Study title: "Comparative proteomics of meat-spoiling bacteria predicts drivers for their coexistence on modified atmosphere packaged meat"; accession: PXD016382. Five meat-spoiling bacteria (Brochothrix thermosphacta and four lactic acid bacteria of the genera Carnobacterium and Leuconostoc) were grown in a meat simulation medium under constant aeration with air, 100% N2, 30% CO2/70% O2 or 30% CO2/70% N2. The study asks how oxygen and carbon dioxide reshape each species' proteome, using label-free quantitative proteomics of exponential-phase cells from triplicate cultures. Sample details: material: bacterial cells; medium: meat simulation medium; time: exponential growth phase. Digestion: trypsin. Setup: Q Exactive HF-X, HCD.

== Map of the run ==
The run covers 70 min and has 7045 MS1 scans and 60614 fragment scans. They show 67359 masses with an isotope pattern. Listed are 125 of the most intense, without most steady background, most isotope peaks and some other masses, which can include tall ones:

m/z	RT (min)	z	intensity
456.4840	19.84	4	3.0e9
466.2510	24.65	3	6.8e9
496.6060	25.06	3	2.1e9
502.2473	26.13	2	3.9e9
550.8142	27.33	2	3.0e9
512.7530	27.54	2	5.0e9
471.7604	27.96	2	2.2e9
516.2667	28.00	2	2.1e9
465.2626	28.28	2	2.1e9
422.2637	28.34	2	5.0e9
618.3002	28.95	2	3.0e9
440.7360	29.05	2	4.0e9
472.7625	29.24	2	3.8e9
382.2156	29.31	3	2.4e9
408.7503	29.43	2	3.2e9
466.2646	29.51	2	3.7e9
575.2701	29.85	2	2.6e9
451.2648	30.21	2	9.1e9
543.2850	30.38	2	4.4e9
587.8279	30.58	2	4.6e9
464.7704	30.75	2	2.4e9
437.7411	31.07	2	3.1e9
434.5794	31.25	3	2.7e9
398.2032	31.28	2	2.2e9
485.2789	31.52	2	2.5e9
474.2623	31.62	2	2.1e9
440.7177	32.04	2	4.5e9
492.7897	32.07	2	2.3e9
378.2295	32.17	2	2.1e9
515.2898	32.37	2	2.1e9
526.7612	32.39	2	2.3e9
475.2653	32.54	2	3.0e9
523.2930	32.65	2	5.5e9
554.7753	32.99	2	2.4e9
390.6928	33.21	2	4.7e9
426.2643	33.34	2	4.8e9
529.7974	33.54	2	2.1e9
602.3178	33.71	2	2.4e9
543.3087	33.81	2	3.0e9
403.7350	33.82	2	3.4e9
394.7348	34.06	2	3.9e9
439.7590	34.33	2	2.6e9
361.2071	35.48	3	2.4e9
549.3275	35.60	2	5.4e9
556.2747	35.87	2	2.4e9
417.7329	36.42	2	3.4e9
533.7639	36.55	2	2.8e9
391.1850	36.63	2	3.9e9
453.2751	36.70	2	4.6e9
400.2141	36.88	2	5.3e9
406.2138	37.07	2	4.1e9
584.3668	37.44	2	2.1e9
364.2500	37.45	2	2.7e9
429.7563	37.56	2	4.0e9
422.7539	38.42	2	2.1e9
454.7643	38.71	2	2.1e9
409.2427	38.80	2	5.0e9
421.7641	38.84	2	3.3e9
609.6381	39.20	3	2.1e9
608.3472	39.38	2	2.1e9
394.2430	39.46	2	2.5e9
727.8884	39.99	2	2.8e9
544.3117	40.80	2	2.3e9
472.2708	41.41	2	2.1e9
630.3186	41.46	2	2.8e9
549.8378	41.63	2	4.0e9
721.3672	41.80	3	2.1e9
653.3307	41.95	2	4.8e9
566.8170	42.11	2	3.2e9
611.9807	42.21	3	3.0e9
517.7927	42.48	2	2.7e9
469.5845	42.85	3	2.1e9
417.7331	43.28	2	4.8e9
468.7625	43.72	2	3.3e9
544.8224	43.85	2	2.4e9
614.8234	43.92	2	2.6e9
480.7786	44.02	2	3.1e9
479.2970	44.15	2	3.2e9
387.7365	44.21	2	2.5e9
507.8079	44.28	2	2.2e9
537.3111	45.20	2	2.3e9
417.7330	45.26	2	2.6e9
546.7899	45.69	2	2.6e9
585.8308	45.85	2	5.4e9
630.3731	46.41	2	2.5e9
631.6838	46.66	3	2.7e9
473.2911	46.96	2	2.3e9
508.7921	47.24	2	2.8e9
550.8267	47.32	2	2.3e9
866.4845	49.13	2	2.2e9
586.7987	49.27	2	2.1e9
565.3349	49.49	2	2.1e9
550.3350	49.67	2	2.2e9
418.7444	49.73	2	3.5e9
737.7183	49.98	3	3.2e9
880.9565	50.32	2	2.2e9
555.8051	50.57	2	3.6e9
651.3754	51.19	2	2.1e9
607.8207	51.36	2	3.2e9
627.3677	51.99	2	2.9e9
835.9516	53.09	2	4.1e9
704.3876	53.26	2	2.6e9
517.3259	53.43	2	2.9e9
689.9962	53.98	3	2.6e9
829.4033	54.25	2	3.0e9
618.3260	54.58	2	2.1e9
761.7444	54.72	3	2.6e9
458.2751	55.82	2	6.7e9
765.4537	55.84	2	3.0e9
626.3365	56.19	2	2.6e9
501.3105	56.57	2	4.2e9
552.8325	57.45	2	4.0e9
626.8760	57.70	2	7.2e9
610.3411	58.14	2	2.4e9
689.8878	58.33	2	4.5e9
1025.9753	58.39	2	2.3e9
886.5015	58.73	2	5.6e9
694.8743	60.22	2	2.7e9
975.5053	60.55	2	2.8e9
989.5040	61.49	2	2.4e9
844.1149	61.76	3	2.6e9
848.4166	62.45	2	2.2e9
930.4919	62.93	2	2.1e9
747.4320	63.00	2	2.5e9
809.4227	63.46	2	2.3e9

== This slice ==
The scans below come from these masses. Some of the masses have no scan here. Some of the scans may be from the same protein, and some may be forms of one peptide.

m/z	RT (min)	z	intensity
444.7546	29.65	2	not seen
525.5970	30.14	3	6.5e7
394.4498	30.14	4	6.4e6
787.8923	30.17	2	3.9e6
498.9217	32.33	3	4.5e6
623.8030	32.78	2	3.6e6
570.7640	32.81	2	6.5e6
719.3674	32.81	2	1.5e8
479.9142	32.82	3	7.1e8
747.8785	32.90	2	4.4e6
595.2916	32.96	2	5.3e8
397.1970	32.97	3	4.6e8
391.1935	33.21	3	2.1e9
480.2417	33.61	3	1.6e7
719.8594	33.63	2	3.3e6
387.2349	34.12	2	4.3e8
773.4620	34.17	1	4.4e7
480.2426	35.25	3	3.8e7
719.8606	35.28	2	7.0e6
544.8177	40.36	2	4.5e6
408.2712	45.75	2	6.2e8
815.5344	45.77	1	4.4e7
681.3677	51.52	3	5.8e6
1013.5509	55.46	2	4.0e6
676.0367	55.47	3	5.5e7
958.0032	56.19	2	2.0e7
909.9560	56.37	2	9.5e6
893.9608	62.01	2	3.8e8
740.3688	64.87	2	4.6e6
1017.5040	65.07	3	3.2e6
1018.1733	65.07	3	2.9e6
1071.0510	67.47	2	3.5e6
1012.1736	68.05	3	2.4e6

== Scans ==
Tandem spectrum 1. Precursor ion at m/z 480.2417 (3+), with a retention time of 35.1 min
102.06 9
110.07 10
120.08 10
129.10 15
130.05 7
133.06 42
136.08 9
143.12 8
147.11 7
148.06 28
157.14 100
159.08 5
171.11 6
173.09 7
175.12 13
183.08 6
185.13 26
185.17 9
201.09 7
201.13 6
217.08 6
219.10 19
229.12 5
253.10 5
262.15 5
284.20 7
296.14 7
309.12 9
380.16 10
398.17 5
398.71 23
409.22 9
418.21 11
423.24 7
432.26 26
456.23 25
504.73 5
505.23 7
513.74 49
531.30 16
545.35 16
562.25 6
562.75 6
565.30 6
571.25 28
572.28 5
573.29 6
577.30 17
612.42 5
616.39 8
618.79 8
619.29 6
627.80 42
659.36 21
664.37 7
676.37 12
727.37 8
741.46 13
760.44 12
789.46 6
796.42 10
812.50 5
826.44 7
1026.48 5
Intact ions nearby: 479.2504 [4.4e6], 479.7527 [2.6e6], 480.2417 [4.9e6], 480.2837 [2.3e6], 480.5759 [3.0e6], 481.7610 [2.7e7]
Peak identities: [(175.12, "y1"), (418.21, "y3"), (531.30, "y4"), (659.36, "y5"), (796.42, "y6"), (398.71, "y6²⁺"), (456.23, "y7²⁺"), (1026.48, "y8"), (513.74, "y8²⁺"), (571.25, "y9²⁺"), (627.80, "y10²⁺"), (185.13, "b2"), (504.73, "y8-H2O²⁺"), (505.23, "y8-NH3²⁺"), (562.25, "y9-H2O²⁺"), (562.75, "y9-NH3²⁺"), (618.79, "y10-H2O²⁺"), (619.29, "y10-NH3²⁺"), (157.14, "a2"), (201.13, "internal LD-CO"), (229.12, "internal LD"), (253.10, "internal DH"), (102.06, "imm. E"), (110.07, "imm. H")]
Sequence: AILDN[Deamidated]DHQINER
Estimated confidence: confident
Close rivals: -

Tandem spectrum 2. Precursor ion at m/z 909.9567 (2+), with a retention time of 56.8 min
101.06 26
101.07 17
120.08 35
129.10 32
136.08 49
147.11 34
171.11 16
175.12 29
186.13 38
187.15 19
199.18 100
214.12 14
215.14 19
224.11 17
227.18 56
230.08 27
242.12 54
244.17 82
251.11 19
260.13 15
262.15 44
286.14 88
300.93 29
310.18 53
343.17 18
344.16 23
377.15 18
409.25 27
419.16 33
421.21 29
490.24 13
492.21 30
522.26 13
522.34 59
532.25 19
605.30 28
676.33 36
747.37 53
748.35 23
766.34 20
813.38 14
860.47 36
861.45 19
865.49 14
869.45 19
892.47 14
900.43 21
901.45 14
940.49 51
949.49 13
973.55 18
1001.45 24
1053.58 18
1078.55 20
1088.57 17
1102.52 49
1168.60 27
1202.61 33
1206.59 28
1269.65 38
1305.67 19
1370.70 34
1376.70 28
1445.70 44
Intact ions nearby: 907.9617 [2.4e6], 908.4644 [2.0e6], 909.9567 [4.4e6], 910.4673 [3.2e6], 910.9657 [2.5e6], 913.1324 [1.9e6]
Peak identities: [(147.11, "y1"), (310.18, "y2"), (409.25, "y3"), (522.34, "y4"), (869.45, "y6"), (940.49, "y7"), (1053.58, "y8"), (1168.60, "y9"), (1269.65, "y10"), (1370.70, "y11"), (171.11, "b2"), (286.14, "b3"), (766.34, "b7"), (129.10, "y1-H2O"), (532.25, "b5-H2O"), (901.45, "precursor-NH3²⁺"), (419.16, "internal AEW[Dioxidation]"), (136.08, "imm. Y")]
Sequence: IGDYTTDIAEW[Dioxidation]IVYK
Estimated confidence: probable
Close rivals: -

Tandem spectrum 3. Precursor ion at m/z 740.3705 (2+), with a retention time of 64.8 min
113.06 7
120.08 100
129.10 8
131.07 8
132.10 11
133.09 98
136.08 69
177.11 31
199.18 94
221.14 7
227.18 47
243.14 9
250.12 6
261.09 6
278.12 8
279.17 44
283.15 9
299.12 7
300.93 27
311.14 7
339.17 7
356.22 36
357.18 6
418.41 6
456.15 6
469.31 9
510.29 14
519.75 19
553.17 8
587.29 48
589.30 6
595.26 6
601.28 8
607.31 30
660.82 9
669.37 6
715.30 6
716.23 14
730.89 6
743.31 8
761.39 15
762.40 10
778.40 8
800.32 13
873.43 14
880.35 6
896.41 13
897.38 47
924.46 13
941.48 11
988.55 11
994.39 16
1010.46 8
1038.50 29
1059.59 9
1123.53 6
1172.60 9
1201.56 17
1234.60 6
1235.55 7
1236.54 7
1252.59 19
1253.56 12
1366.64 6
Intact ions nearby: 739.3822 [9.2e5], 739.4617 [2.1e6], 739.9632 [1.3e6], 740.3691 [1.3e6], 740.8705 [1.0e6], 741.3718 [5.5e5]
Peak identities: no ion series assigned
Sequence: not identified

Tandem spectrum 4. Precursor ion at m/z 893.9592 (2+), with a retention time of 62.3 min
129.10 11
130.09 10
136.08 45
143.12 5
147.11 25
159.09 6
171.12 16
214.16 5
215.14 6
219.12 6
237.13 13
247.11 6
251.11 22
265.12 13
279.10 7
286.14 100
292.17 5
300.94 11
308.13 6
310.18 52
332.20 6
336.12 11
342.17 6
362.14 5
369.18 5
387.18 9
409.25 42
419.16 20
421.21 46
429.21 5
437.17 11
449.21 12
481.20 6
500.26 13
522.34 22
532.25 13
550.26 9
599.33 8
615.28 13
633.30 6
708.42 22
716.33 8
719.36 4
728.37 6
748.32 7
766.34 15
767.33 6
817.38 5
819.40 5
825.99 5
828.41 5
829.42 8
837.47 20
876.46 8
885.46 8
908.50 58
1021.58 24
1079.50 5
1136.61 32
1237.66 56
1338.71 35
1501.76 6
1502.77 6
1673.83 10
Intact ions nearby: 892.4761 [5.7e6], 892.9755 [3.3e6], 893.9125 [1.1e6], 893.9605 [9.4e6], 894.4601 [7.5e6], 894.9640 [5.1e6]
Relative to scan 2, the neutral mass is about 31.99 Da lighter. The peaks in common include scan 2's b2, b3, b7, y1, y2, y3 and y4. Moved by the same mass: scan 2's y7 to 908.50, y8 to 1021.58, y9 to 1136.61, y10 to 1237.66, y11 to 1338.71.
Peak identities: [(147.11, "y1"), (310.18, "y2"), (409.25, "y3"), (522.34, "y4"), (708.42, "y5"), (908.50, "y7"), (1021.58, "y8"), (1136.61, "y9"), (1237.66, "y10"), (1338.71, "y11"), (1673.83, "y14"), (171.12, "b2"), (286.14, "b3"), (449.21, "b4"), (550.26, "b5"), (766.34, "b7"), (1079.50, "b10"), (129.10, "y1-H2O"), (130.09, "y1-NH3"), (292.17, "y2-H2O"), (828.41, "y14-H2O²⁺"), (532.25, "b5-H2O"), (633.30, "b6-H2O"), (748.32, "b7-H2O"), (143.12, "a2"), (421.21, "a4"), (237.13, "internal YT-CO"), (247.11, "internal YT-H2O"), (251.11, "internal DY-CO"), (265.12, "internal YT"), (279.10, "internal DY"), (336.12, "internal GDY"), (437.17, "internal GDYT"), (481.20, "internal DYTT"), (500.26, "internal IAEW"), (136.08, "imm. Y"), (159.09, "imm. W")]
Sequence: IGDYTTDIAEWIVYK
Estimated confidence: confident
Close rivals: -

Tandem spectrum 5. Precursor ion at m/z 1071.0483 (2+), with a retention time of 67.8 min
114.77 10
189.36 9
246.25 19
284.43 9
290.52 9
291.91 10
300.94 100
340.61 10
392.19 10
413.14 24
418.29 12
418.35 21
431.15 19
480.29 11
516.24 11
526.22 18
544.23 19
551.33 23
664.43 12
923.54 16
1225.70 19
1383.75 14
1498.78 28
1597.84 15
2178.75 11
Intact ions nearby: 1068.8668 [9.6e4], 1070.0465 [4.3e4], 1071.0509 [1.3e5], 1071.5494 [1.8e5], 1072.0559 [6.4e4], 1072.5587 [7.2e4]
Peak identities: [(480.29, "y4"), (551.33, "y5"), (1225.70, "y11"), (1383.75, "y13"), (1498.78, "y14"), (1597.84, "y15"), (431.15, "b4"), (544.23, "b5"), (413.14, "b4-H2O"), (526.22, "b5-H2O"), (516.24, "a5")]
Sequence: EDADLVDSAADYLVIAGYLK
Estimated confidence: probable
Close rivals: -

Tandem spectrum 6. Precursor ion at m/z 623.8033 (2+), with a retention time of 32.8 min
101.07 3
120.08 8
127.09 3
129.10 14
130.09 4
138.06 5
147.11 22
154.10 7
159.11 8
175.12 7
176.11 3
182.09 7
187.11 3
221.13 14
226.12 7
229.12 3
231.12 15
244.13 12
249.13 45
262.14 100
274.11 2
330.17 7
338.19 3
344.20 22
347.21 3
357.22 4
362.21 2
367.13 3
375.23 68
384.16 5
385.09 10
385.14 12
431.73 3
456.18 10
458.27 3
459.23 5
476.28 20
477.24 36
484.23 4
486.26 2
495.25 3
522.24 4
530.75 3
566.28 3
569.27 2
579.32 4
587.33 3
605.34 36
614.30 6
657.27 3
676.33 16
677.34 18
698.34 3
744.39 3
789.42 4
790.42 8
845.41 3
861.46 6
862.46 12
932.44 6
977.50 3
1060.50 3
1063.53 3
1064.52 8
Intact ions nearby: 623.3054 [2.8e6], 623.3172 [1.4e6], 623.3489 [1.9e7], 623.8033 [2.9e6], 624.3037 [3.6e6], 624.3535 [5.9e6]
Peak identities: no ion series assigned
Sequence: no peptide assigned

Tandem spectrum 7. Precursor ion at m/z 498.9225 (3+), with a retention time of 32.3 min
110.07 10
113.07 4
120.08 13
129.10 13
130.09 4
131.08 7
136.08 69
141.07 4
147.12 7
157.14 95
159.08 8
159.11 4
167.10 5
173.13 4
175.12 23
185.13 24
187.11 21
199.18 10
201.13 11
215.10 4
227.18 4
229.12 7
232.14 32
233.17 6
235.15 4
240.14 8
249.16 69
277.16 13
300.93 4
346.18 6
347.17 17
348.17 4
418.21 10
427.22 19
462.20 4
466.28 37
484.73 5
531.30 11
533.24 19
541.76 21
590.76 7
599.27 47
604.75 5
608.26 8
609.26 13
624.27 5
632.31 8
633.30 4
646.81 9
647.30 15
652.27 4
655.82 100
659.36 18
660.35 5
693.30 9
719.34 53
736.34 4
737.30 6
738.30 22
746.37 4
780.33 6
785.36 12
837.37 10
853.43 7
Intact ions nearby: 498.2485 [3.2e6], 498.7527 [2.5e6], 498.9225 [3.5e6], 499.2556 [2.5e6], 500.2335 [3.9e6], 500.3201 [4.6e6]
Compared with scan 1, the neutral mass is about 56.04 Da heavier. Shared peaks include that scan's b2, y1, y3, y4 and y5. Moved by the same mass, divided by the ion's charge: that scan's y8²⁺ to 541.76, y9²⁺ to 599.27, y10²⁺ to 655.82.
Peak identities: [(175.12, "y1"), (418.21, "y3"), (531.30, "y4"), (659.36, "y5"), (853.43, "y6"), (427.22, "y6²⁺"), (484.73, "y7²⁺"), (541.76, "y8²⁺"), (599.27, "y9²⁺"), (655.82, "y10²⁺"), (185.13, "b2"), (533.24, "y8-NH3²⁺"), (590.76, "y9-NH3²⁺"), (646.81, "y10-H2O²⁺"), (647.30, "y10-NH3²⁺"), (157.14, "a2"), (199.18, "internal IL-CO"), (201.13, "internal LD-CO"), (227.18, "internal IL"), (229.12, "internal LD"), (110.07, "imm. H")]
Sequence: AILDNDH[Carbamidomethyl]QINER
Estimated confidence: probable
Close rivals: -

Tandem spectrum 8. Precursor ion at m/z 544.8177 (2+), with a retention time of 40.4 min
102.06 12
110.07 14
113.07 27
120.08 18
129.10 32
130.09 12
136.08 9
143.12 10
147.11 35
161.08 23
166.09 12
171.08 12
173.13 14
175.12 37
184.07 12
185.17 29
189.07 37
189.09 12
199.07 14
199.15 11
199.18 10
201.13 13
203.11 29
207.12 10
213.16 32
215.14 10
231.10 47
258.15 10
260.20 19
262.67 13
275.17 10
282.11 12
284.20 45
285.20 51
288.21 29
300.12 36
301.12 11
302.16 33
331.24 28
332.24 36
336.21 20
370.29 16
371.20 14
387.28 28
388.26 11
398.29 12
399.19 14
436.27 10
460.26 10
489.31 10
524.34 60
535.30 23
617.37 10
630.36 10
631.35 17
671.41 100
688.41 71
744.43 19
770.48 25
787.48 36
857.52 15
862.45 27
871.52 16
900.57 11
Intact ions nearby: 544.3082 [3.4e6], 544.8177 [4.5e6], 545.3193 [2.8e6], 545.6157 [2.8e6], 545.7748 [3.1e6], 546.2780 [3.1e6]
Peak identities: [(147.11, "y1"), (275.17, "y2"), (388.26, "y3"), (489.31, "y4"), (617.37, "y5"), (688.41, "y6"), (787.48, "y7"), (900.57, "y8"), (189.07, "b2"), (302.16, "b3"), (129.10, "y1-H2O"), (130.09, "y1-NH3"), (258.15, "y2-NH3"), (161.08, "a2"), (284.20, "internal LVA")]
Sequence: GMLVAQTIQK
Estimated confidence: confident
Close rivals: -

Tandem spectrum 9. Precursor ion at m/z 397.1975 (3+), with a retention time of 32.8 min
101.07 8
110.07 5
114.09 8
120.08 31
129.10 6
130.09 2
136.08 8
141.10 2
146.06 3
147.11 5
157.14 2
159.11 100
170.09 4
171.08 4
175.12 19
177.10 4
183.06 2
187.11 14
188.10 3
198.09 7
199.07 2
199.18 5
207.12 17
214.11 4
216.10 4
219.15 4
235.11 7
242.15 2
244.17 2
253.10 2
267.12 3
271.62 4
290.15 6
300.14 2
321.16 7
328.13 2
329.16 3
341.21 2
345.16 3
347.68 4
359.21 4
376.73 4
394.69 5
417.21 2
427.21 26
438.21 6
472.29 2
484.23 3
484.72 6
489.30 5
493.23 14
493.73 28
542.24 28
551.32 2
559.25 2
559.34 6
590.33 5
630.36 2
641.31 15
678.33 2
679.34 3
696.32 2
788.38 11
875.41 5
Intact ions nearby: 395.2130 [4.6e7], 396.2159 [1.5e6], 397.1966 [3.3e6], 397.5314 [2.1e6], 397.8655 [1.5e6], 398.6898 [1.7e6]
Peak identities: [(175.12, "y1"), (290.15, "y2"), (427.21, "y3"), (214.11, "y3²⁺"), (542.24, "y4"), (271.62, "y4²⁺"), (641.31, "y5"), (321.16, "y5²⁺"), (788.38, "y6"), (394.69, "y6²⁺"), (875.41, "y7"), (438.21, "y7²⁺"), (187.11, "b2"), (493.23, "y8-H2O²⁺"), (493.73, "y8-NH3²⁺"), (159.11, "a2"), (188.10, "internal QS-CO"), (198.09, "internal QS-H2O"), (207.12, "internal SF-CO"), (216.10, "internal QS"), (235.11, "internal SF"), (253.10, "internal DH"), (101.07, "imm. Q"), (110.07, "imm. H"), (120.08, "imm. F")]
Sequence: SVQSFVDHDR
Estimated confidence: confident
Close rivals: -

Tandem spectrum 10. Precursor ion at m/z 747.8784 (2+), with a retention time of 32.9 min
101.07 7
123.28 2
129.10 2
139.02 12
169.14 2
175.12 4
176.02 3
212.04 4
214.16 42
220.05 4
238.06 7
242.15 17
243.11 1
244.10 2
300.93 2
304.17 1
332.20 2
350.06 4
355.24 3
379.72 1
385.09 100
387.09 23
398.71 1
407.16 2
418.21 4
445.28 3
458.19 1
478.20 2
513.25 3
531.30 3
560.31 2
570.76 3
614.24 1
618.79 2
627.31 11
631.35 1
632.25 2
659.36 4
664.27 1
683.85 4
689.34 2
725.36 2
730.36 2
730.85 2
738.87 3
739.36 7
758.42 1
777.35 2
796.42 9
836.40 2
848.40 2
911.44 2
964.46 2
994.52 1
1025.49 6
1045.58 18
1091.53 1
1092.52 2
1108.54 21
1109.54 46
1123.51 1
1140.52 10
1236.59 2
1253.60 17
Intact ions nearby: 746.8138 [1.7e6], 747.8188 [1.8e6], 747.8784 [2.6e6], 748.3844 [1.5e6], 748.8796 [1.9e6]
The same neutral mass as scan 7, in a different charge state. A modification may sit on another residue here, which would move the fragments between the two sites. Recurring here: that scan's y1, y3, y4 and y5.
Peak identities: [(175.12, "y1"), (304.17, "y2"), (418.21, "y3"), (531.30, "y4"), (659.36, "y5"), (796.42, "y6"), (398.71, "y6²⁺"), (911.44, "y7"), (1025.49, "y8"), (513.25, "y8²⁺"), (1140.52, "y9"), (570.76, "y9²⁺"), (1253.60, "y10"), (627.31, "y10²⁺"), (683.85, "y11²⁺"), (242.15, "b2"), (355.24, "b3"), (836.40, "b7"), (964.46, "b8"), (1236.59, "y10-NH3"), (618.79, "y10-NH3²⁺"), (101.07, "a1"), (214.16, "a2"), (738.87, "precursor-H2O²⁺"), (739.36, "precursor-NH3²⁺"), (458.19, "internal LDND")]
Sequence: [Carbamidomethyl]-AILDNDHQINER
Estimated confidence: probable
Close rivals: -

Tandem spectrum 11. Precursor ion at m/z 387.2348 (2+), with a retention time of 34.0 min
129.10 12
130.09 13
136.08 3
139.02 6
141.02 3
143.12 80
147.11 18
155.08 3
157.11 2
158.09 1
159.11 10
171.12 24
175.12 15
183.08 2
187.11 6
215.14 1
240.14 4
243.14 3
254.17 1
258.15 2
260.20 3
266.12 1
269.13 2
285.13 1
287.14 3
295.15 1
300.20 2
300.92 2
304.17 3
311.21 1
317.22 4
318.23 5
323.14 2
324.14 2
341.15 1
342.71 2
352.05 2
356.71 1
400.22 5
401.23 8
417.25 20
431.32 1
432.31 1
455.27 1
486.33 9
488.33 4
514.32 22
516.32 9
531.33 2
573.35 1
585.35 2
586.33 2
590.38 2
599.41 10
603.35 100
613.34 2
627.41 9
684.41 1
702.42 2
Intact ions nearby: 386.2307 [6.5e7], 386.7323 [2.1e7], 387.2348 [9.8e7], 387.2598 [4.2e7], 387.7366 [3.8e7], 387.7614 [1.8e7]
Peak identities: [(175.12, "y1"), (304.17, "y2"), (417.25, "y3"), (516.32, "y4"), (603.35, "y5"), (702.42, "y6"), (171.12, "b2"), (258.15, "b3"), (157.11, "y1-H2O"), (158.09, "y1-NH3"), (287.14, "y2-NH3"), (400.22, "y3-NH3"), (585.35, "y5-H2O"), (586.33, "y5-NH3"), (684.41, "y6-H2O"), (342.71, "y6-H2O²⁺"), (240.14, "b3-H2O"), (143.12, "a2"), (159.11, "internal VS-CO"), (187.11, "internal VS"), (215.14, "internal LE-CO"), (243.14, "internal LE"), (300.20, "internal SVL")]
Sequence: AVSVLER
Estimated confidence: confident
Close rivals: -

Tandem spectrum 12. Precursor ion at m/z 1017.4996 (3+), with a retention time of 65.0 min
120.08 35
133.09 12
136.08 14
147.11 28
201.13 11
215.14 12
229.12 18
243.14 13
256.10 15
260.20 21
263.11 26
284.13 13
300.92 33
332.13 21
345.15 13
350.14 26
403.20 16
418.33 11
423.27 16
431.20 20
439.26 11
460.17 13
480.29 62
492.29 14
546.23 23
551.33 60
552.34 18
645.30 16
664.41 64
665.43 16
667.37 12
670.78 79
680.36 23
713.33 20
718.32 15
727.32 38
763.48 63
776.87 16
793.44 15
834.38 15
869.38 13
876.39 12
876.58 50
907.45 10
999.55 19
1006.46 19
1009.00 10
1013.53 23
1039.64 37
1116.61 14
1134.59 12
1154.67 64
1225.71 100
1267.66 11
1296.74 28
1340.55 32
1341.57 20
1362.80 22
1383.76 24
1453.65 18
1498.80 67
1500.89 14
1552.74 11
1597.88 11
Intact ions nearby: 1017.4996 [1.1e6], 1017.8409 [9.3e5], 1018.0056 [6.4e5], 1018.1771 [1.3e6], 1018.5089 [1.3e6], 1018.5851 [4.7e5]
Compared with scan 5, this peptide measures about 909.39 Da heavier. The peaks in common include scan 5's y4, y5, y11, y13 and y14. Moved by the same mass: scan 5's b4 to 1340.55 (b12 here), b5 to 1453.65 (b13 here).
Peak identities: [(147.11, "y1"), (260.20, "y2"), (423.27, "y3"), (480.29, "y4"), (551.33, "y5"), (664.41, "y6"), (763.48, "y7"), (876.58, "y8"), (1039.64, "y9"), (1154.67, "y10"), (1225.71, "y11"), (1296.74, "y12"), (1383.76, "y13"), (1498.80, "y14"), (1597.88, "y15"), (263.11, "b2"), (350.14, "b3"), (1340.55, "b12"), (670.78, "b12²⁺"), (1453.65, "b13"), (727.32, "b13²⁺"), (776.87, "b14²⁺"), (834.38, "b15²⁺"), (332.13, "b3-H2O"), (431.20, "b4-H2O"), (718.32, "b13-H2O²⁺"), (869.38, "b16-NH3²⁺"), (201.13, "internal VE-CO"), (229.12, "internal VE"), (345.15, "internal DSAA"), (120.08, "imm. F"), (136.08, "imm. Y")]
Sequence: FDSVEGM[Oxidation]KEDADLVDSAADYLVIAGYLK
Estimated confidence: probable
Close rivals: -

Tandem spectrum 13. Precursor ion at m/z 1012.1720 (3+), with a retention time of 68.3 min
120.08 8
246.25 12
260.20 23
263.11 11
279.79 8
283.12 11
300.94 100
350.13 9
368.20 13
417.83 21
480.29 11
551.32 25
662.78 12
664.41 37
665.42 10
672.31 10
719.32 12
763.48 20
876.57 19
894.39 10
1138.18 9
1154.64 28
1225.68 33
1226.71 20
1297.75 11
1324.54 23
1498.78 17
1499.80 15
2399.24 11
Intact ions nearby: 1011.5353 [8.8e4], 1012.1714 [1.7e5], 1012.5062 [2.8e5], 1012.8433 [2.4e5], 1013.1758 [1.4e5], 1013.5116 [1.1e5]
Against scan 12, the neutral mass is about 15.98 Da lighter. Shared peaks include scan 12's y2, y4, y5, y6, y7, y8, y11 and y14. Shifted by that mass, divided by the ion's charge: that scan's b12²⁺ to 662.78, b13²⁺ to 719.32.
Peak identities: [(260.20, "y2"), (480.29, "y4"), (551.32, "y5"), (664.41, "y6"), (763.48, "y7"), (876.57, "y8"), (1154.64, "y10"), (1225.68, "y11"), (1498.78, "y14"), (263.11, "b2"), (350.13, "b3"), (894.39, "b8"), (1324.54, "b12"), (662.78, "b12²⁺"), (719.32, "b13²⁺"), (120.08, "imm. F")]
Sequence: FDSVEGMKEDADLVDSAADYLVIAGYLK
Estimated confidence: probable
Close rivals: -

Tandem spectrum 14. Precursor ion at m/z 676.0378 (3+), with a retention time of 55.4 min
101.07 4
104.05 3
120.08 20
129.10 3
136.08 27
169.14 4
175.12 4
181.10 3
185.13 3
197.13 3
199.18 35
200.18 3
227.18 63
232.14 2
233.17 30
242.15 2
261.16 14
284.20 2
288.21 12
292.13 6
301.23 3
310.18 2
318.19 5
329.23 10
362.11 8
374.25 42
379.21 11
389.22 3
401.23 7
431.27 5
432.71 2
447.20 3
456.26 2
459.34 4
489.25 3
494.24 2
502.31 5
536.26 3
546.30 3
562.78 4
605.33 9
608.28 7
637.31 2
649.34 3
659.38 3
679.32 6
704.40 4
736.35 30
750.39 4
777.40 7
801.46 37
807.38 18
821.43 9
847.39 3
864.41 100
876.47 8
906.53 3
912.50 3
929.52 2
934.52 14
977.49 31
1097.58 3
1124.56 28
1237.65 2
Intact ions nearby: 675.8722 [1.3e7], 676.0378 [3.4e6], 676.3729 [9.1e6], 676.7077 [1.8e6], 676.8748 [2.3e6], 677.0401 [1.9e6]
Peak identities: [(175.12, "y1"), (288.21, "y2"), (605.33, "y5"), (704.40, "y6"), (801.46, "y7"), (401.23, "y7²⁺"), (929.52, "y8"), (637.31, "b5"), (750.39, "b6"), (821.43, "b7"), (934.52, "b8"), (1097.58, "b9"), (912.50, "y8-NH3"), (456.26, "y8-H2O²⁺"), (101.07, "imm. Q"), (104.05, "imm. M"), (120.08, "imm. F"), (136.08, "imm. Y")]
Sequence: KTFEMIALYQPVTTDLR
Estimated confidence: confident
Close rivals: -
Probable second peptide in the scan: ILFIGAGANDFGR, charge 2, m/z 675.87; its peaks: b2 227.18, y2 232.14, b3 374.25, y3 379.21, y4 494.24, y5 608.28, y6 679.32, y7 736.35, y8 807.38, y9 864.41, y10 977.49, y11 1124.56, y12 1237.65

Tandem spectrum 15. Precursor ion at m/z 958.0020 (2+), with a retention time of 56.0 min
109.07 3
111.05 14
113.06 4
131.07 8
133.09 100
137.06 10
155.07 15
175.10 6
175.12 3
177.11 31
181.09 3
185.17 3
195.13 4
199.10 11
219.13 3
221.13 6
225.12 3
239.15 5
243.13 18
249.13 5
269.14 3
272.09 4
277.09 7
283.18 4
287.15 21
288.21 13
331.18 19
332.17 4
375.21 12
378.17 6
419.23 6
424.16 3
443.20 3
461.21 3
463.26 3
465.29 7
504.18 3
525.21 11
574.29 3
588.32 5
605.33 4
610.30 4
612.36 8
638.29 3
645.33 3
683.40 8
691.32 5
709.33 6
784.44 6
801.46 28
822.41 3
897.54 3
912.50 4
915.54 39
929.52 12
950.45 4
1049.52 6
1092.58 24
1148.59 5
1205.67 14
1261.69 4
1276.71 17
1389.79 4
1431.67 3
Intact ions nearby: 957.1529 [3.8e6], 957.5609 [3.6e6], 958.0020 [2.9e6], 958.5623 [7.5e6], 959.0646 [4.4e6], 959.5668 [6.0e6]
Peak identities: [(175.12, "y1"), (288.21, "y2"), (605.33, "y5"), (801.46, "y7"), (929.52, "y8"), (1092.58, "y9"), (1205.67, "y10"), (1276.71, "y11"), (1389.79, "y12"), (249.13, "b2"), (378.17, "b3"), (525.21, "b4"), (638.29, "b5"), (709.33, "b6"), (822.41, "b7"), (912.50, "y8-NH3"), (461.21, "b4-CH4SO"), (574.29, "b5-CH4SO"), (645.33, "b6-CH4SO"), (691.32, "b6-H2O"), (221.13, "a2"), (610.30, "a5"), (424.16, "internal FEM[Oxidation]")]
Sequence: TFEM[Oxidation]IALYQPVTTDLR selected as M+1
Estimated confidence: confident
Close rivals: -

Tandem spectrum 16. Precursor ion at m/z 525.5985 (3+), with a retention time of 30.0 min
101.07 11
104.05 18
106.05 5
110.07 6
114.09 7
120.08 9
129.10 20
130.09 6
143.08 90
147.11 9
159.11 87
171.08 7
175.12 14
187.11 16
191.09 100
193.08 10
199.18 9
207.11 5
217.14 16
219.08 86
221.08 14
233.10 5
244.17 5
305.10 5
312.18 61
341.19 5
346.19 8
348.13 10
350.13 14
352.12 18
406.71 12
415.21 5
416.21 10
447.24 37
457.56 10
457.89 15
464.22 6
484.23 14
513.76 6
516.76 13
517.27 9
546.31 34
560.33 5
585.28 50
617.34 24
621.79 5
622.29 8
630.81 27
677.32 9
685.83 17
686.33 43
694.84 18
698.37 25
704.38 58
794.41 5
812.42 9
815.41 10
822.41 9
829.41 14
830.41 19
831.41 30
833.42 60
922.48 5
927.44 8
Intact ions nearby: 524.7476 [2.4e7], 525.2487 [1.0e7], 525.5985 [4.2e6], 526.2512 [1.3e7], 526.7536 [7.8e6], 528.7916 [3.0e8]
Compared with scan 9, this peptide measures about 385.20 Da heavier. Shared peaks include that scan's b2. Shifted by that mass, divided by the ion's charge: scan 9's y3 to 812.42 (y7 here), y3²⁺ to 406.71 (y7²⁺ here), y4 to 927.44 (y8 here), y4²⁺ to 464.22 (y8²⁺ here), y5²⁺ to 513.76 (y9²⁺ here).
Peak identities: [(147.11, "y1"), (812.42, "y7"), (406.71, "y7²⁺"), (927.44, "y8"), (464.22, "y8²⁺"), (513.76, "y9²⁺"), (630.81, "y11²⁺"), (694.84, "y12²⁺"), (187.11, "b2"), (129.10, "y1-H2O"), (130.09, "y1-NH3"), (685.83, "y12-H2O²⁺"), (686.33, "y12-NH3²⁺"), (159.11, "a2"), (101.07, "imm. Q"), (110.07, "imm. H"), (120.08, "imm. F")]
Sequence: SVQSFVDHDREGAK
Estimated confidence: probable
Close rivals: -
Probable second peptide in the scan: SMESAVTNGR, charge 2, m/z 526.25; its peaks: y1 175.12, b2 219.08, y3 346.19, b3 348.13, y4 447.24, y5 546.31, y6 617.34, y7 704.38, y8 833.42

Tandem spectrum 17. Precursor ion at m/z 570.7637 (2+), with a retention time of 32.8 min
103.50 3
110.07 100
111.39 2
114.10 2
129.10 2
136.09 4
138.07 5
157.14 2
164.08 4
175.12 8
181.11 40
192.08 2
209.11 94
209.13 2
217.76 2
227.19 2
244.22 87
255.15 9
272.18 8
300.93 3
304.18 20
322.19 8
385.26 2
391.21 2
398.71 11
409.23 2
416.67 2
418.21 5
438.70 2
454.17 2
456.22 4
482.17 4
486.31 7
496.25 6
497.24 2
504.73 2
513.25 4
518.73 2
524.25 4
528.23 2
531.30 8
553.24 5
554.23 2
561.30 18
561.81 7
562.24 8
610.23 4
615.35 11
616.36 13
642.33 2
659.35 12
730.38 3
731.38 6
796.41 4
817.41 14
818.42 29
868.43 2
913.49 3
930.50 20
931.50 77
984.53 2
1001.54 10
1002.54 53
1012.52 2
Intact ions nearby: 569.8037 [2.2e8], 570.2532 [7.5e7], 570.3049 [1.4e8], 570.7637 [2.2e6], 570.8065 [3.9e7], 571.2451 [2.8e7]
Relative to scan 1, this peptide measures about 298.19 Da lighter. Recurring here: scan 1's y1, y3, y4, y5, y6, y6²⁺ and y7²⁺.
Peak identities: [(175.12, "y1"), (418.21, "y3"), (531.30, "y4"), (659.35, "y5"), (796.41, "y6"), (398.71, "y6²⁺"), (456.22, "y7²⁺"), (513.25, "y8²⁺"), (482.17, "b4"), (610.23, "b5"), (642.33, "y5-NH3"), (504.73, "y8-NH3²⁺"), (454.17, "a4"), (562.24, "precursor-NH3²⁺"), (110.07, "imm. H")]
Sequence: DNDHQINER
Estimated confidence: probable
Close rivals: -

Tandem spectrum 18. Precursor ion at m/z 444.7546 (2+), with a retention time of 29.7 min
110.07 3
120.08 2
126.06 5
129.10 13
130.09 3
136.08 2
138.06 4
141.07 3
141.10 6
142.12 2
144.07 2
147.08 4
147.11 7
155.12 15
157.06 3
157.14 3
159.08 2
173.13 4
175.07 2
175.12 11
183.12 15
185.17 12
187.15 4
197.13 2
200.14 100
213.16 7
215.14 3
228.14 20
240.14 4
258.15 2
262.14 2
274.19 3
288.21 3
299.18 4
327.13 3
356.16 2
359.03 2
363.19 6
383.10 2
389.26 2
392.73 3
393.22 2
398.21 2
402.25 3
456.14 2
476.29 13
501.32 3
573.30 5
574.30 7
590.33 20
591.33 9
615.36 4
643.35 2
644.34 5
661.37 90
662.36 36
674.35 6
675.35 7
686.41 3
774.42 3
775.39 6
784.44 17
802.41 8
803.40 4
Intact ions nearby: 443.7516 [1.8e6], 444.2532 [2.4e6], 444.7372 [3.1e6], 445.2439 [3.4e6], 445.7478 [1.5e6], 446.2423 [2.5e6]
Peak identities: [(175.12, "y1"), (288.21, "y2"), (389.26, "y3"), (476.29, "y4"), (590.33, "y5"), (661.37, "y6"), (228.14, "b2"), (299.18, "b3"), (644.34, "y6-NH3"), (200.14, "a2"), (187.15, "internal TI-CO"), (197.13, "internal TI-H2O"), (215.14, "internal TI")]
Sequence: NIANSTIR
Estimated confidence: confident
Close rivals: -

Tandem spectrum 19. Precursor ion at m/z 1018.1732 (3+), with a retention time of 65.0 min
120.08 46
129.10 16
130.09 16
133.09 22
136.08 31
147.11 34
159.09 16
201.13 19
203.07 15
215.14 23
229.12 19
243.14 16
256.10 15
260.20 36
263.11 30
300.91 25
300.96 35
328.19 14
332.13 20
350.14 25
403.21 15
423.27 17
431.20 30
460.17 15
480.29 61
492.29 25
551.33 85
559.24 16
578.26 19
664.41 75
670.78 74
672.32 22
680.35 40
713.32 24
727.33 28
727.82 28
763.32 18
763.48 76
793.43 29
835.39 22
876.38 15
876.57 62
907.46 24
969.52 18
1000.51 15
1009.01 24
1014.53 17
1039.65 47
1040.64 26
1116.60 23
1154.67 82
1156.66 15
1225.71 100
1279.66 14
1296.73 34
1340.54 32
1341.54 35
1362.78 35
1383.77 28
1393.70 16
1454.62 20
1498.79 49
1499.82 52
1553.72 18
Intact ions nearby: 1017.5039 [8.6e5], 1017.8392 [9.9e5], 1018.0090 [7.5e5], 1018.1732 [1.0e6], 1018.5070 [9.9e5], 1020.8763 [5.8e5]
Peak identities: [(147.11, "y1"), (260.20, "y2"), (423.27, "y3"), (480.29, "y4"), (551.33, "y5"), (664.41, "y6"), (763.48, "y7"), (876.57, "y8"), (1154.67, "y10"), (1225.71, "y11"), (1296.73, "y12"), (1383.77, "y13"), (1498.79, "y14"), (263.11, "b2"), (350.14, "b3"), (578.26, "b5"), (1340.54, "b12"), (670.78, "b12²⁺"), (727.33, "b13²⁺"), (129.10, "y1-H2O"), (130.09, "y1-NH3"), (332.13, "b3-H2O"), (431.20, "b4-H2O"), (201.13, "internal VE-CO"), (203.07, "internal DS"), (229.12, "internal VE"), (328.19, "internal DLV"), (120.08, "imm. F"), (136.08, "imm. Y"), (727.82, "b13²⁺ M+1"), (1341.54, "b12 M+1")]
Sequence: FDSVEGM[Oxidation]KEDADLVDSAADYLVIAGYLK selected as M+2
Estimated confidence: confident
Close rivals: -

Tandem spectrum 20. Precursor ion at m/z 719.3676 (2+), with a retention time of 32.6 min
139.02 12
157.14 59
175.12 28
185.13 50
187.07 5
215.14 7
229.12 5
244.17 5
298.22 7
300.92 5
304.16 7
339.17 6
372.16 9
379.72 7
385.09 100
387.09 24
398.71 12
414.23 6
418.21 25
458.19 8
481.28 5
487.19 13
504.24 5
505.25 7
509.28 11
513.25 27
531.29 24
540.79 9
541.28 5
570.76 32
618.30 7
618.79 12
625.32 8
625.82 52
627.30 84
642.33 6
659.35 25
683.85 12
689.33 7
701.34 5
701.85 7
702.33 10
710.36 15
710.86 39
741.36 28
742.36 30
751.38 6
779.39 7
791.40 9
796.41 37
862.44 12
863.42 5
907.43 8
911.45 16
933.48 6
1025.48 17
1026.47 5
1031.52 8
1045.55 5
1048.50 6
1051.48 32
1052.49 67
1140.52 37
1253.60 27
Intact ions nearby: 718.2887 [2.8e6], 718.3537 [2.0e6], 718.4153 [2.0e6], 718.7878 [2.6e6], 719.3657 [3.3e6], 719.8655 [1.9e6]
Compared with scan 1, this peptide measures about 0.98 Da lighter. Shared peaks include scan 1's b2, y1, y3, y4, y5, y6 and y6²⁺. Shifted by that mass, divided by the ion's charge: scan 1's y8 to 1025.48, y8²⁺ to 513.25, y9²⁺ to 570.76, y10²⁺ to 627.30.
Peak identities: [(175.12, "y1"), (304.16, "y2"), (418.21, "y3"), (531.29, "y4"), (659.35, "y5"), (796.41, "y6"), (398.71, "y6²⁺"), (911.45, "y7"), (1025.48, "y8"), (513.25, "y8²⁺"), (1140.52, "y9"), (570.76, "y9²⁺"), (1253.60, "y10"), (627.30, "y10²⁺"), (683.85, "y11²⁺"), (185.13, "b2"), (298.22, "b3"), (907.43, "b8"), (642.33, "y5-NH3"), (779.39, "y6-NH3"), (504.24, "y8-H2O²⁺"), (618.30, "y10-H2O²⁺"), (618.79, "y10-NH3²⁺"), (509.28, "b5-H2O"), (157.14, "a2"), (710.36, "precursor-H2O²⁺"), (710.86, "precursor-NH3²⁺"), (229.12, "internal LD"), (458.19, "internal LDND")]
Sequence: AILDNDHQINER
Estimated confidence: confident
Close rivals: -

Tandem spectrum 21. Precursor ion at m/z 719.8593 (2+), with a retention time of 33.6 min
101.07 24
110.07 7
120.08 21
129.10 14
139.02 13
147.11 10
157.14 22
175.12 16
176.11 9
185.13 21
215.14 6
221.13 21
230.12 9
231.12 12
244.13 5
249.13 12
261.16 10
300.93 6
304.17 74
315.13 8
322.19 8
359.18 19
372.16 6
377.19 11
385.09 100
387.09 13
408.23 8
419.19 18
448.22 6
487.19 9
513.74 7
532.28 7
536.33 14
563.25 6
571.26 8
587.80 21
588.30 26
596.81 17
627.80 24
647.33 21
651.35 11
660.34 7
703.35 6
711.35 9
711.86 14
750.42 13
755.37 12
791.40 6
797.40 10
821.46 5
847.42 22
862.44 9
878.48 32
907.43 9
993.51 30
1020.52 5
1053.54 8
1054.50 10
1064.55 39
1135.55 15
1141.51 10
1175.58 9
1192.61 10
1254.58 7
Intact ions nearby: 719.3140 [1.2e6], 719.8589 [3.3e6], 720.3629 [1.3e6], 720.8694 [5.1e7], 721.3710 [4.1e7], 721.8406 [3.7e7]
The same neutral mass as scan 1, in a different charge state, but 2 min earlier. A modification may sit on another residue here, which would move the fragments between the two sites. The peaks in common include that scan's b2, y1, y8²⁺, y9²⁺ and y10²⁺.
Peak identities: [(175.12, "y1"), (304.17, "y2"), (419.19, "y3"), (532.28, "y4"), (660.34, "y5"), (797.40, "y6"), (513.74, "y8²⁺"), (1141.51, "y9"), (571.26, "y9²⁺"), (1254.58, "y10"), (627.80, "y10²⁺"), (185.13, "b2"), (907.43, "b8"), (1020.52, "b9"), (1135.55, "b10"), (157.14, "a2"), (711.35, "precursor-NH3²⁺"), (101.07, "imm. Q"), (110.07, "imm. H")]
Sequence: AILDNDHQIN[Deamidated]ER
Estimated confidence: confident
Close rivals: -

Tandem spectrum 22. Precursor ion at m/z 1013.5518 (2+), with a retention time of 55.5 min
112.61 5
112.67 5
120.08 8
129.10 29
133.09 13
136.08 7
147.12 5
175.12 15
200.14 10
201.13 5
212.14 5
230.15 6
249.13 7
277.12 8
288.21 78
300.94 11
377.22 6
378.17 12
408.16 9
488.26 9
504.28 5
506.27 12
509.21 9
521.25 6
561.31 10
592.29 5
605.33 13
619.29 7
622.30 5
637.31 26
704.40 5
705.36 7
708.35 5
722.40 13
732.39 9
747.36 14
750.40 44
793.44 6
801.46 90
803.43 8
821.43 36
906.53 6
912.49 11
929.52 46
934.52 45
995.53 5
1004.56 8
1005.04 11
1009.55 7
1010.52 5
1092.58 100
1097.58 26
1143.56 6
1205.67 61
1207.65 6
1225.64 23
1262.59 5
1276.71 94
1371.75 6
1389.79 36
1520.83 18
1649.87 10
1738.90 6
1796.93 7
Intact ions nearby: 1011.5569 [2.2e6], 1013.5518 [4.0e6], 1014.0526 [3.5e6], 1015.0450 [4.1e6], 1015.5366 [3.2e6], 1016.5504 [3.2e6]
Same neutral mass as scan 14, at another charge and at about the same time. Shared peaks include that scan's b8, b9, y1, y2, y5, y6, y7 and y8.
Peak identities: [(175.12, "y1"), (288.21, "y2"), (504.28, "y4"), (605.33, "y5"), (704.40, "y6"), (801.46, "y7"), (929.52, "y8"), (1092.58, "y9"), (1205.67, "y10"), (1276.71, "y11"), (1389.79, "y12"), (1520.83, "y13"), (1649.87, "y14"), (1796.93, "y15"), (230.15, "b2"), (377.22, "b3"), (506.27, "b4"), (637.31, "b5"), (750.40, "b6"), (821.43, "b7"), (934.52, "b8"), (1097.58, "b9"), (1225.64, "b10"), (1738.90, "b15"), (912.49, "y8-NH3"), (212.14, "b2-H2O"), (488.26, "b4-H2O"), (619.29, "b5-H2O"), (732.39, "b6-H2O"), (803.43, "b14-H2O²⁺"), (722.40, "a6"), (793.44, "a7"), (906.53, "a8"), (1005.04, "precursor-NH3²⁺"), (201.13, "internal VT"), (249.13, "internal TF"), (277.12, "internal FE"), (378.17, "internal TFE"), (408.16, "internal FEM"), (509.21, "internal TFEM"), (521.25, "internal FEMI"), (120.08, "imm. F"), (136.08, "imm. Y")]
Sequence: KTFEMIALYQPVTTDLR
Estimated confidence: confident
Close rivals: -

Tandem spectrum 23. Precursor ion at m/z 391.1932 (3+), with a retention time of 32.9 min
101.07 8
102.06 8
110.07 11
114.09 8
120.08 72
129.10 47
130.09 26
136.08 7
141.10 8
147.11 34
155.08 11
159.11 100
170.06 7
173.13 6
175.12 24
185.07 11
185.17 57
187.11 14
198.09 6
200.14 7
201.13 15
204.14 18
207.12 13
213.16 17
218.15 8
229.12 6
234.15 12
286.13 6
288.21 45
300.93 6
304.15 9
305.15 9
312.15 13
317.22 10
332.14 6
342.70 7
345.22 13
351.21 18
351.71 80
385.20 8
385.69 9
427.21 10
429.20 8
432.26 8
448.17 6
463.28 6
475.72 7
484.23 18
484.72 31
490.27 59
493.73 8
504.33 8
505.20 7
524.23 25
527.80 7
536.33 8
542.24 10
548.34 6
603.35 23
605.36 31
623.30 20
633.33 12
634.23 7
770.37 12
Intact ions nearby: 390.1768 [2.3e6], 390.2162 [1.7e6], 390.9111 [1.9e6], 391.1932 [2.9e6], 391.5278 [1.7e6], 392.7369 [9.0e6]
Compared with scan 9, this peptide measures about 18.01 Da lighter. Recurring here: that scan's b2, y1 and y3. Moved by the same mass, divided by the ion's charge: that scan's y4 to 524.23, y5 to 623.30, y5²⁺ to 312.15, y6 to 770.37, y6²⁺ to 385.69.
Peak identities: [(175.12, "y1"), (427.21, "y3"), (524.23, "y4"), (623.30, "y5"), (312.15, "y5²⁺"), (770.37, "y6"), (385.69, "y6²⁺"), (429.20, "y7²⁺"), (187.11, "b2"), (484.23, "y8-H2O²⁺"), (484.72, "y8-NH3²⁺"), (159.11, "a2"), (101.07, "imm. Q"), (110.07, "imm. H"), (120.08, "imm. F")]
Sequence: SVQSFVD[Dehydrated]HDR
Estimated confidence: probable
Close rivals: -

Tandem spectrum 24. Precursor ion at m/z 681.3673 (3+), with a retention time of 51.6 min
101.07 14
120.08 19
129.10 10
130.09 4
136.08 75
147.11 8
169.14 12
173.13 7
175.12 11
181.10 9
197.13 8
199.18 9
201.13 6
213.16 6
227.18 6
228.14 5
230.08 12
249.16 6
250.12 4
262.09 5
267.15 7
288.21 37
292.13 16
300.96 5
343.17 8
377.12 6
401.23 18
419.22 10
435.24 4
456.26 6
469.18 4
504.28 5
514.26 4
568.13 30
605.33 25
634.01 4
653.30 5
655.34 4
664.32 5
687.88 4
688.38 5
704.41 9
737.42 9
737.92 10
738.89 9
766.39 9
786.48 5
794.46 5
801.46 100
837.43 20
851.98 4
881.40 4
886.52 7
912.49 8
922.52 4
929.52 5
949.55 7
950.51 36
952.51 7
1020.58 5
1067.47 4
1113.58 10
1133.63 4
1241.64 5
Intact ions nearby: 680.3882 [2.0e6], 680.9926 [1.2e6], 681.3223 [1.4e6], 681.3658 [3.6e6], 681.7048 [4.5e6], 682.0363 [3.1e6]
Against scan 14, this peptide measures about 15.99 Da heavier. Shared peaks include scan 14's y1, y2, y5, y6, y7, y7²⁺ and y8. Shifted by that mass: scan 14's b5 to 653.30, b6 to 766.39, b7 to 837.43, b8 to 950.51, b9 to 1113.58.
Peak identities: [(175.12, "y1"), (288.21, "y2"), (504.28, "y4"), (605.33, "y5"), (704.41, "y6"), (801.46, "y7"), (401.23, "y7²⁺"), (929.52, "y8"), (653.30, "b5"), (766.39, "b6"), (837.43, "b7"), (419.22, "b7²⁺"), (950.51, "b8"), (1113.58, "b9"), (1241.64, "b10"), (912.49, "y8-NH3"), (456.26, "y8-H2O²⁺"), (922.52, "a8"), (169.14, "internal PV-CO"), (173.13, "internal VT-CO"), (197.13, "internal PV"), (201.13, "internal VT"), (292.13, "internal YQ"), (514.26, "internal PVTTD"), (101.07, "imm. Q"), (120.08, "imm. F"), (136.08, "imm. Y")]
Sequence: KTFEM[Oxidation]IALYQPVTTDLR
Estimated confidence: confident
Close rivals: -
Probable second peptide in the scan: DNLAYGIDGVVVK, charge 2, m/z 681.88; its peaks: y1 147.11, b2 230.08, b3 343.17, y8 786.48, y9 949.55, y10 1020.58

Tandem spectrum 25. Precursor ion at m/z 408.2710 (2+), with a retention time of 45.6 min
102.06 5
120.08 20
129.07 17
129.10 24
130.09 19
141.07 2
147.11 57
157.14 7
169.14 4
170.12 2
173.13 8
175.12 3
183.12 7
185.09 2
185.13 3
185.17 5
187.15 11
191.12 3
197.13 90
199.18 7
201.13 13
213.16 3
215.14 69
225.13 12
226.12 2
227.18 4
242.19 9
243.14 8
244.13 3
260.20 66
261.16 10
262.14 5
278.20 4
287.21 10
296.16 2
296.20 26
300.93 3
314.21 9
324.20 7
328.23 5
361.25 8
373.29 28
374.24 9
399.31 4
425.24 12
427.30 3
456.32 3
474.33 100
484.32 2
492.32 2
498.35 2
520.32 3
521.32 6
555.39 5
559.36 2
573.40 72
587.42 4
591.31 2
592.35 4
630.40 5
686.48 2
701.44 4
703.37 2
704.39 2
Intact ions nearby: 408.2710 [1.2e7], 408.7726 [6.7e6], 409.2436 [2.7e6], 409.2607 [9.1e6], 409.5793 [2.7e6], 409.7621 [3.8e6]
Peak identities: [(147.11, "y1"), (260.20, "y2"), (373.29, "y3"), (474.33, "y4"), (573.40, "y5"), (287.21, "y5²⁺"), (686.48, "y6"), (243.14, "b2"), (129.10, "y1-H2O"), (130.09, "y1-NH3"), (242.19, "y2-H2O"), (456.32, "y4-H2O"), (555.39, "y5-H2O"), (278.20, "y5-H2O²⁺"), (225.13, "b2-H2O"), (324.20, "b3-H2O"), (425.24, "b4-H2O"), (102.06, "a1"), (215.14, "a2"), (314.21, "a3"), (173.13, "internal VT-CO"), (183.12, "internal VT-H2O"), (185.17, "internal IV-CO"), (199.18, "internal IL-CO"), (201.13, "internal VT"), (213.16, "internal IV"), (227.18, "internal IL"), (328.23, "internal TIL"), (427.30, "internal IVTI")]
Sequence: EIVTILK
Estimated confidence: probable
Close rivals: -

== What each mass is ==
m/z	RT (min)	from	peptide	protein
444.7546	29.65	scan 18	NIANSTIR	phoU
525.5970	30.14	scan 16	SVQSFVDHDREGAK	phoU
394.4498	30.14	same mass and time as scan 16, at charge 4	SVQSFVDHDREGAK	phoU
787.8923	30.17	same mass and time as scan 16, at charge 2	SVQSFVDHDREGAK	phoU
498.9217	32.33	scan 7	AILDNDH[Carbamidomethyl]QINER	phoU
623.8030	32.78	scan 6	unknown	-
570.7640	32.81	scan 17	DNDHQINER	phoU
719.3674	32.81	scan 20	AILDNDHQINER	phoU
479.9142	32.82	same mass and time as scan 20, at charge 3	AILDNDHQINER	phoU
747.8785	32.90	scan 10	[Carbamidomethyl]-AILDNDHQINER	phoU
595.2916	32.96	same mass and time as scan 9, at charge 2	SVQSFVDHDR	phoU
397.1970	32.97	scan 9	SVQSFVDHDR	phoU
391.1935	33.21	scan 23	SVQSFVD[Dehydrated]HDR	phoU
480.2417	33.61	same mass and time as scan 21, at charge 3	AILDNDHQIN[Deamidated]ER	phoU
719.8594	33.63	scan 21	AILDNDHQIN[Deamidated]ER	phoU
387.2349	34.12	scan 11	AVSVLER	phoU
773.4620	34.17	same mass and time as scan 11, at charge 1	AVSVLER	phoU
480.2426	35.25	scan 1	AILDN[Deamidated]DHQINER	phoU
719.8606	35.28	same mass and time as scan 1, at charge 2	AILDN[Deamidated]DHQINER	phoU
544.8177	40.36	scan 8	GMLVAQTIQK	phoU
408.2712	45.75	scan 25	EIVTILK	phoU
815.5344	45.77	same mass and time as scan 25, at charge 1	EIVTILK	phoU
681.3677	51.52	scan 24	KTFEM[Oxidation]IALYQPVTTDLR	phoU
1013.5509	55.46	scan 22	KTFEMIALYQPVTTDLR	phoU
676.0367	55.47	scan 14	KTFEMIALYQPVTTDLR	phoU
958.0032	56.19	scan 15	TFEM[Oxidation]IALYQPVTTDLR selected as M+1	phoU
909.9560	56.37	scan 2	IGDYTTDIAEW[Dioxidation]IVYK	phoU
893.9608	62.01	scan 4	IGDYTTDIAEWIVYK	phoU
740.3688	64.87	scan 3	unknown	-
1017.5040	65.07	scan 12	FDSVEGM[Oxidation]KEDADLVDSAADYLVIAGYLK	phoU
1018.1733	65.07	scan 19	FDSVEGM[Oxidation]KEDADLVDSAADYLVIAGYLK selected as M+2	phoU
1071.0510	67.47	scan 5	EDADLVDSAADYLVIAGYLK	phoU
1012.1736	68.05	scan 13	FDSVEGMKEDADLVDSAADYLVIAGYLK	phoU

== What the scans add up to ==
- Scans 1, 2, 4, 5, 7, 8, 9, 10, 11, 12, 13, 14, 15, 16, 17, 18, 19, 20, 21, 22, 23, 24 and 25: 13 peptides of Phosphate-specific transport system accessory protein PhoU (phoU, A0A9Q3SYP5). These scans cover residues 20-55, 62-92, 99-106, 165-192 and 194-208 of its 224 residues.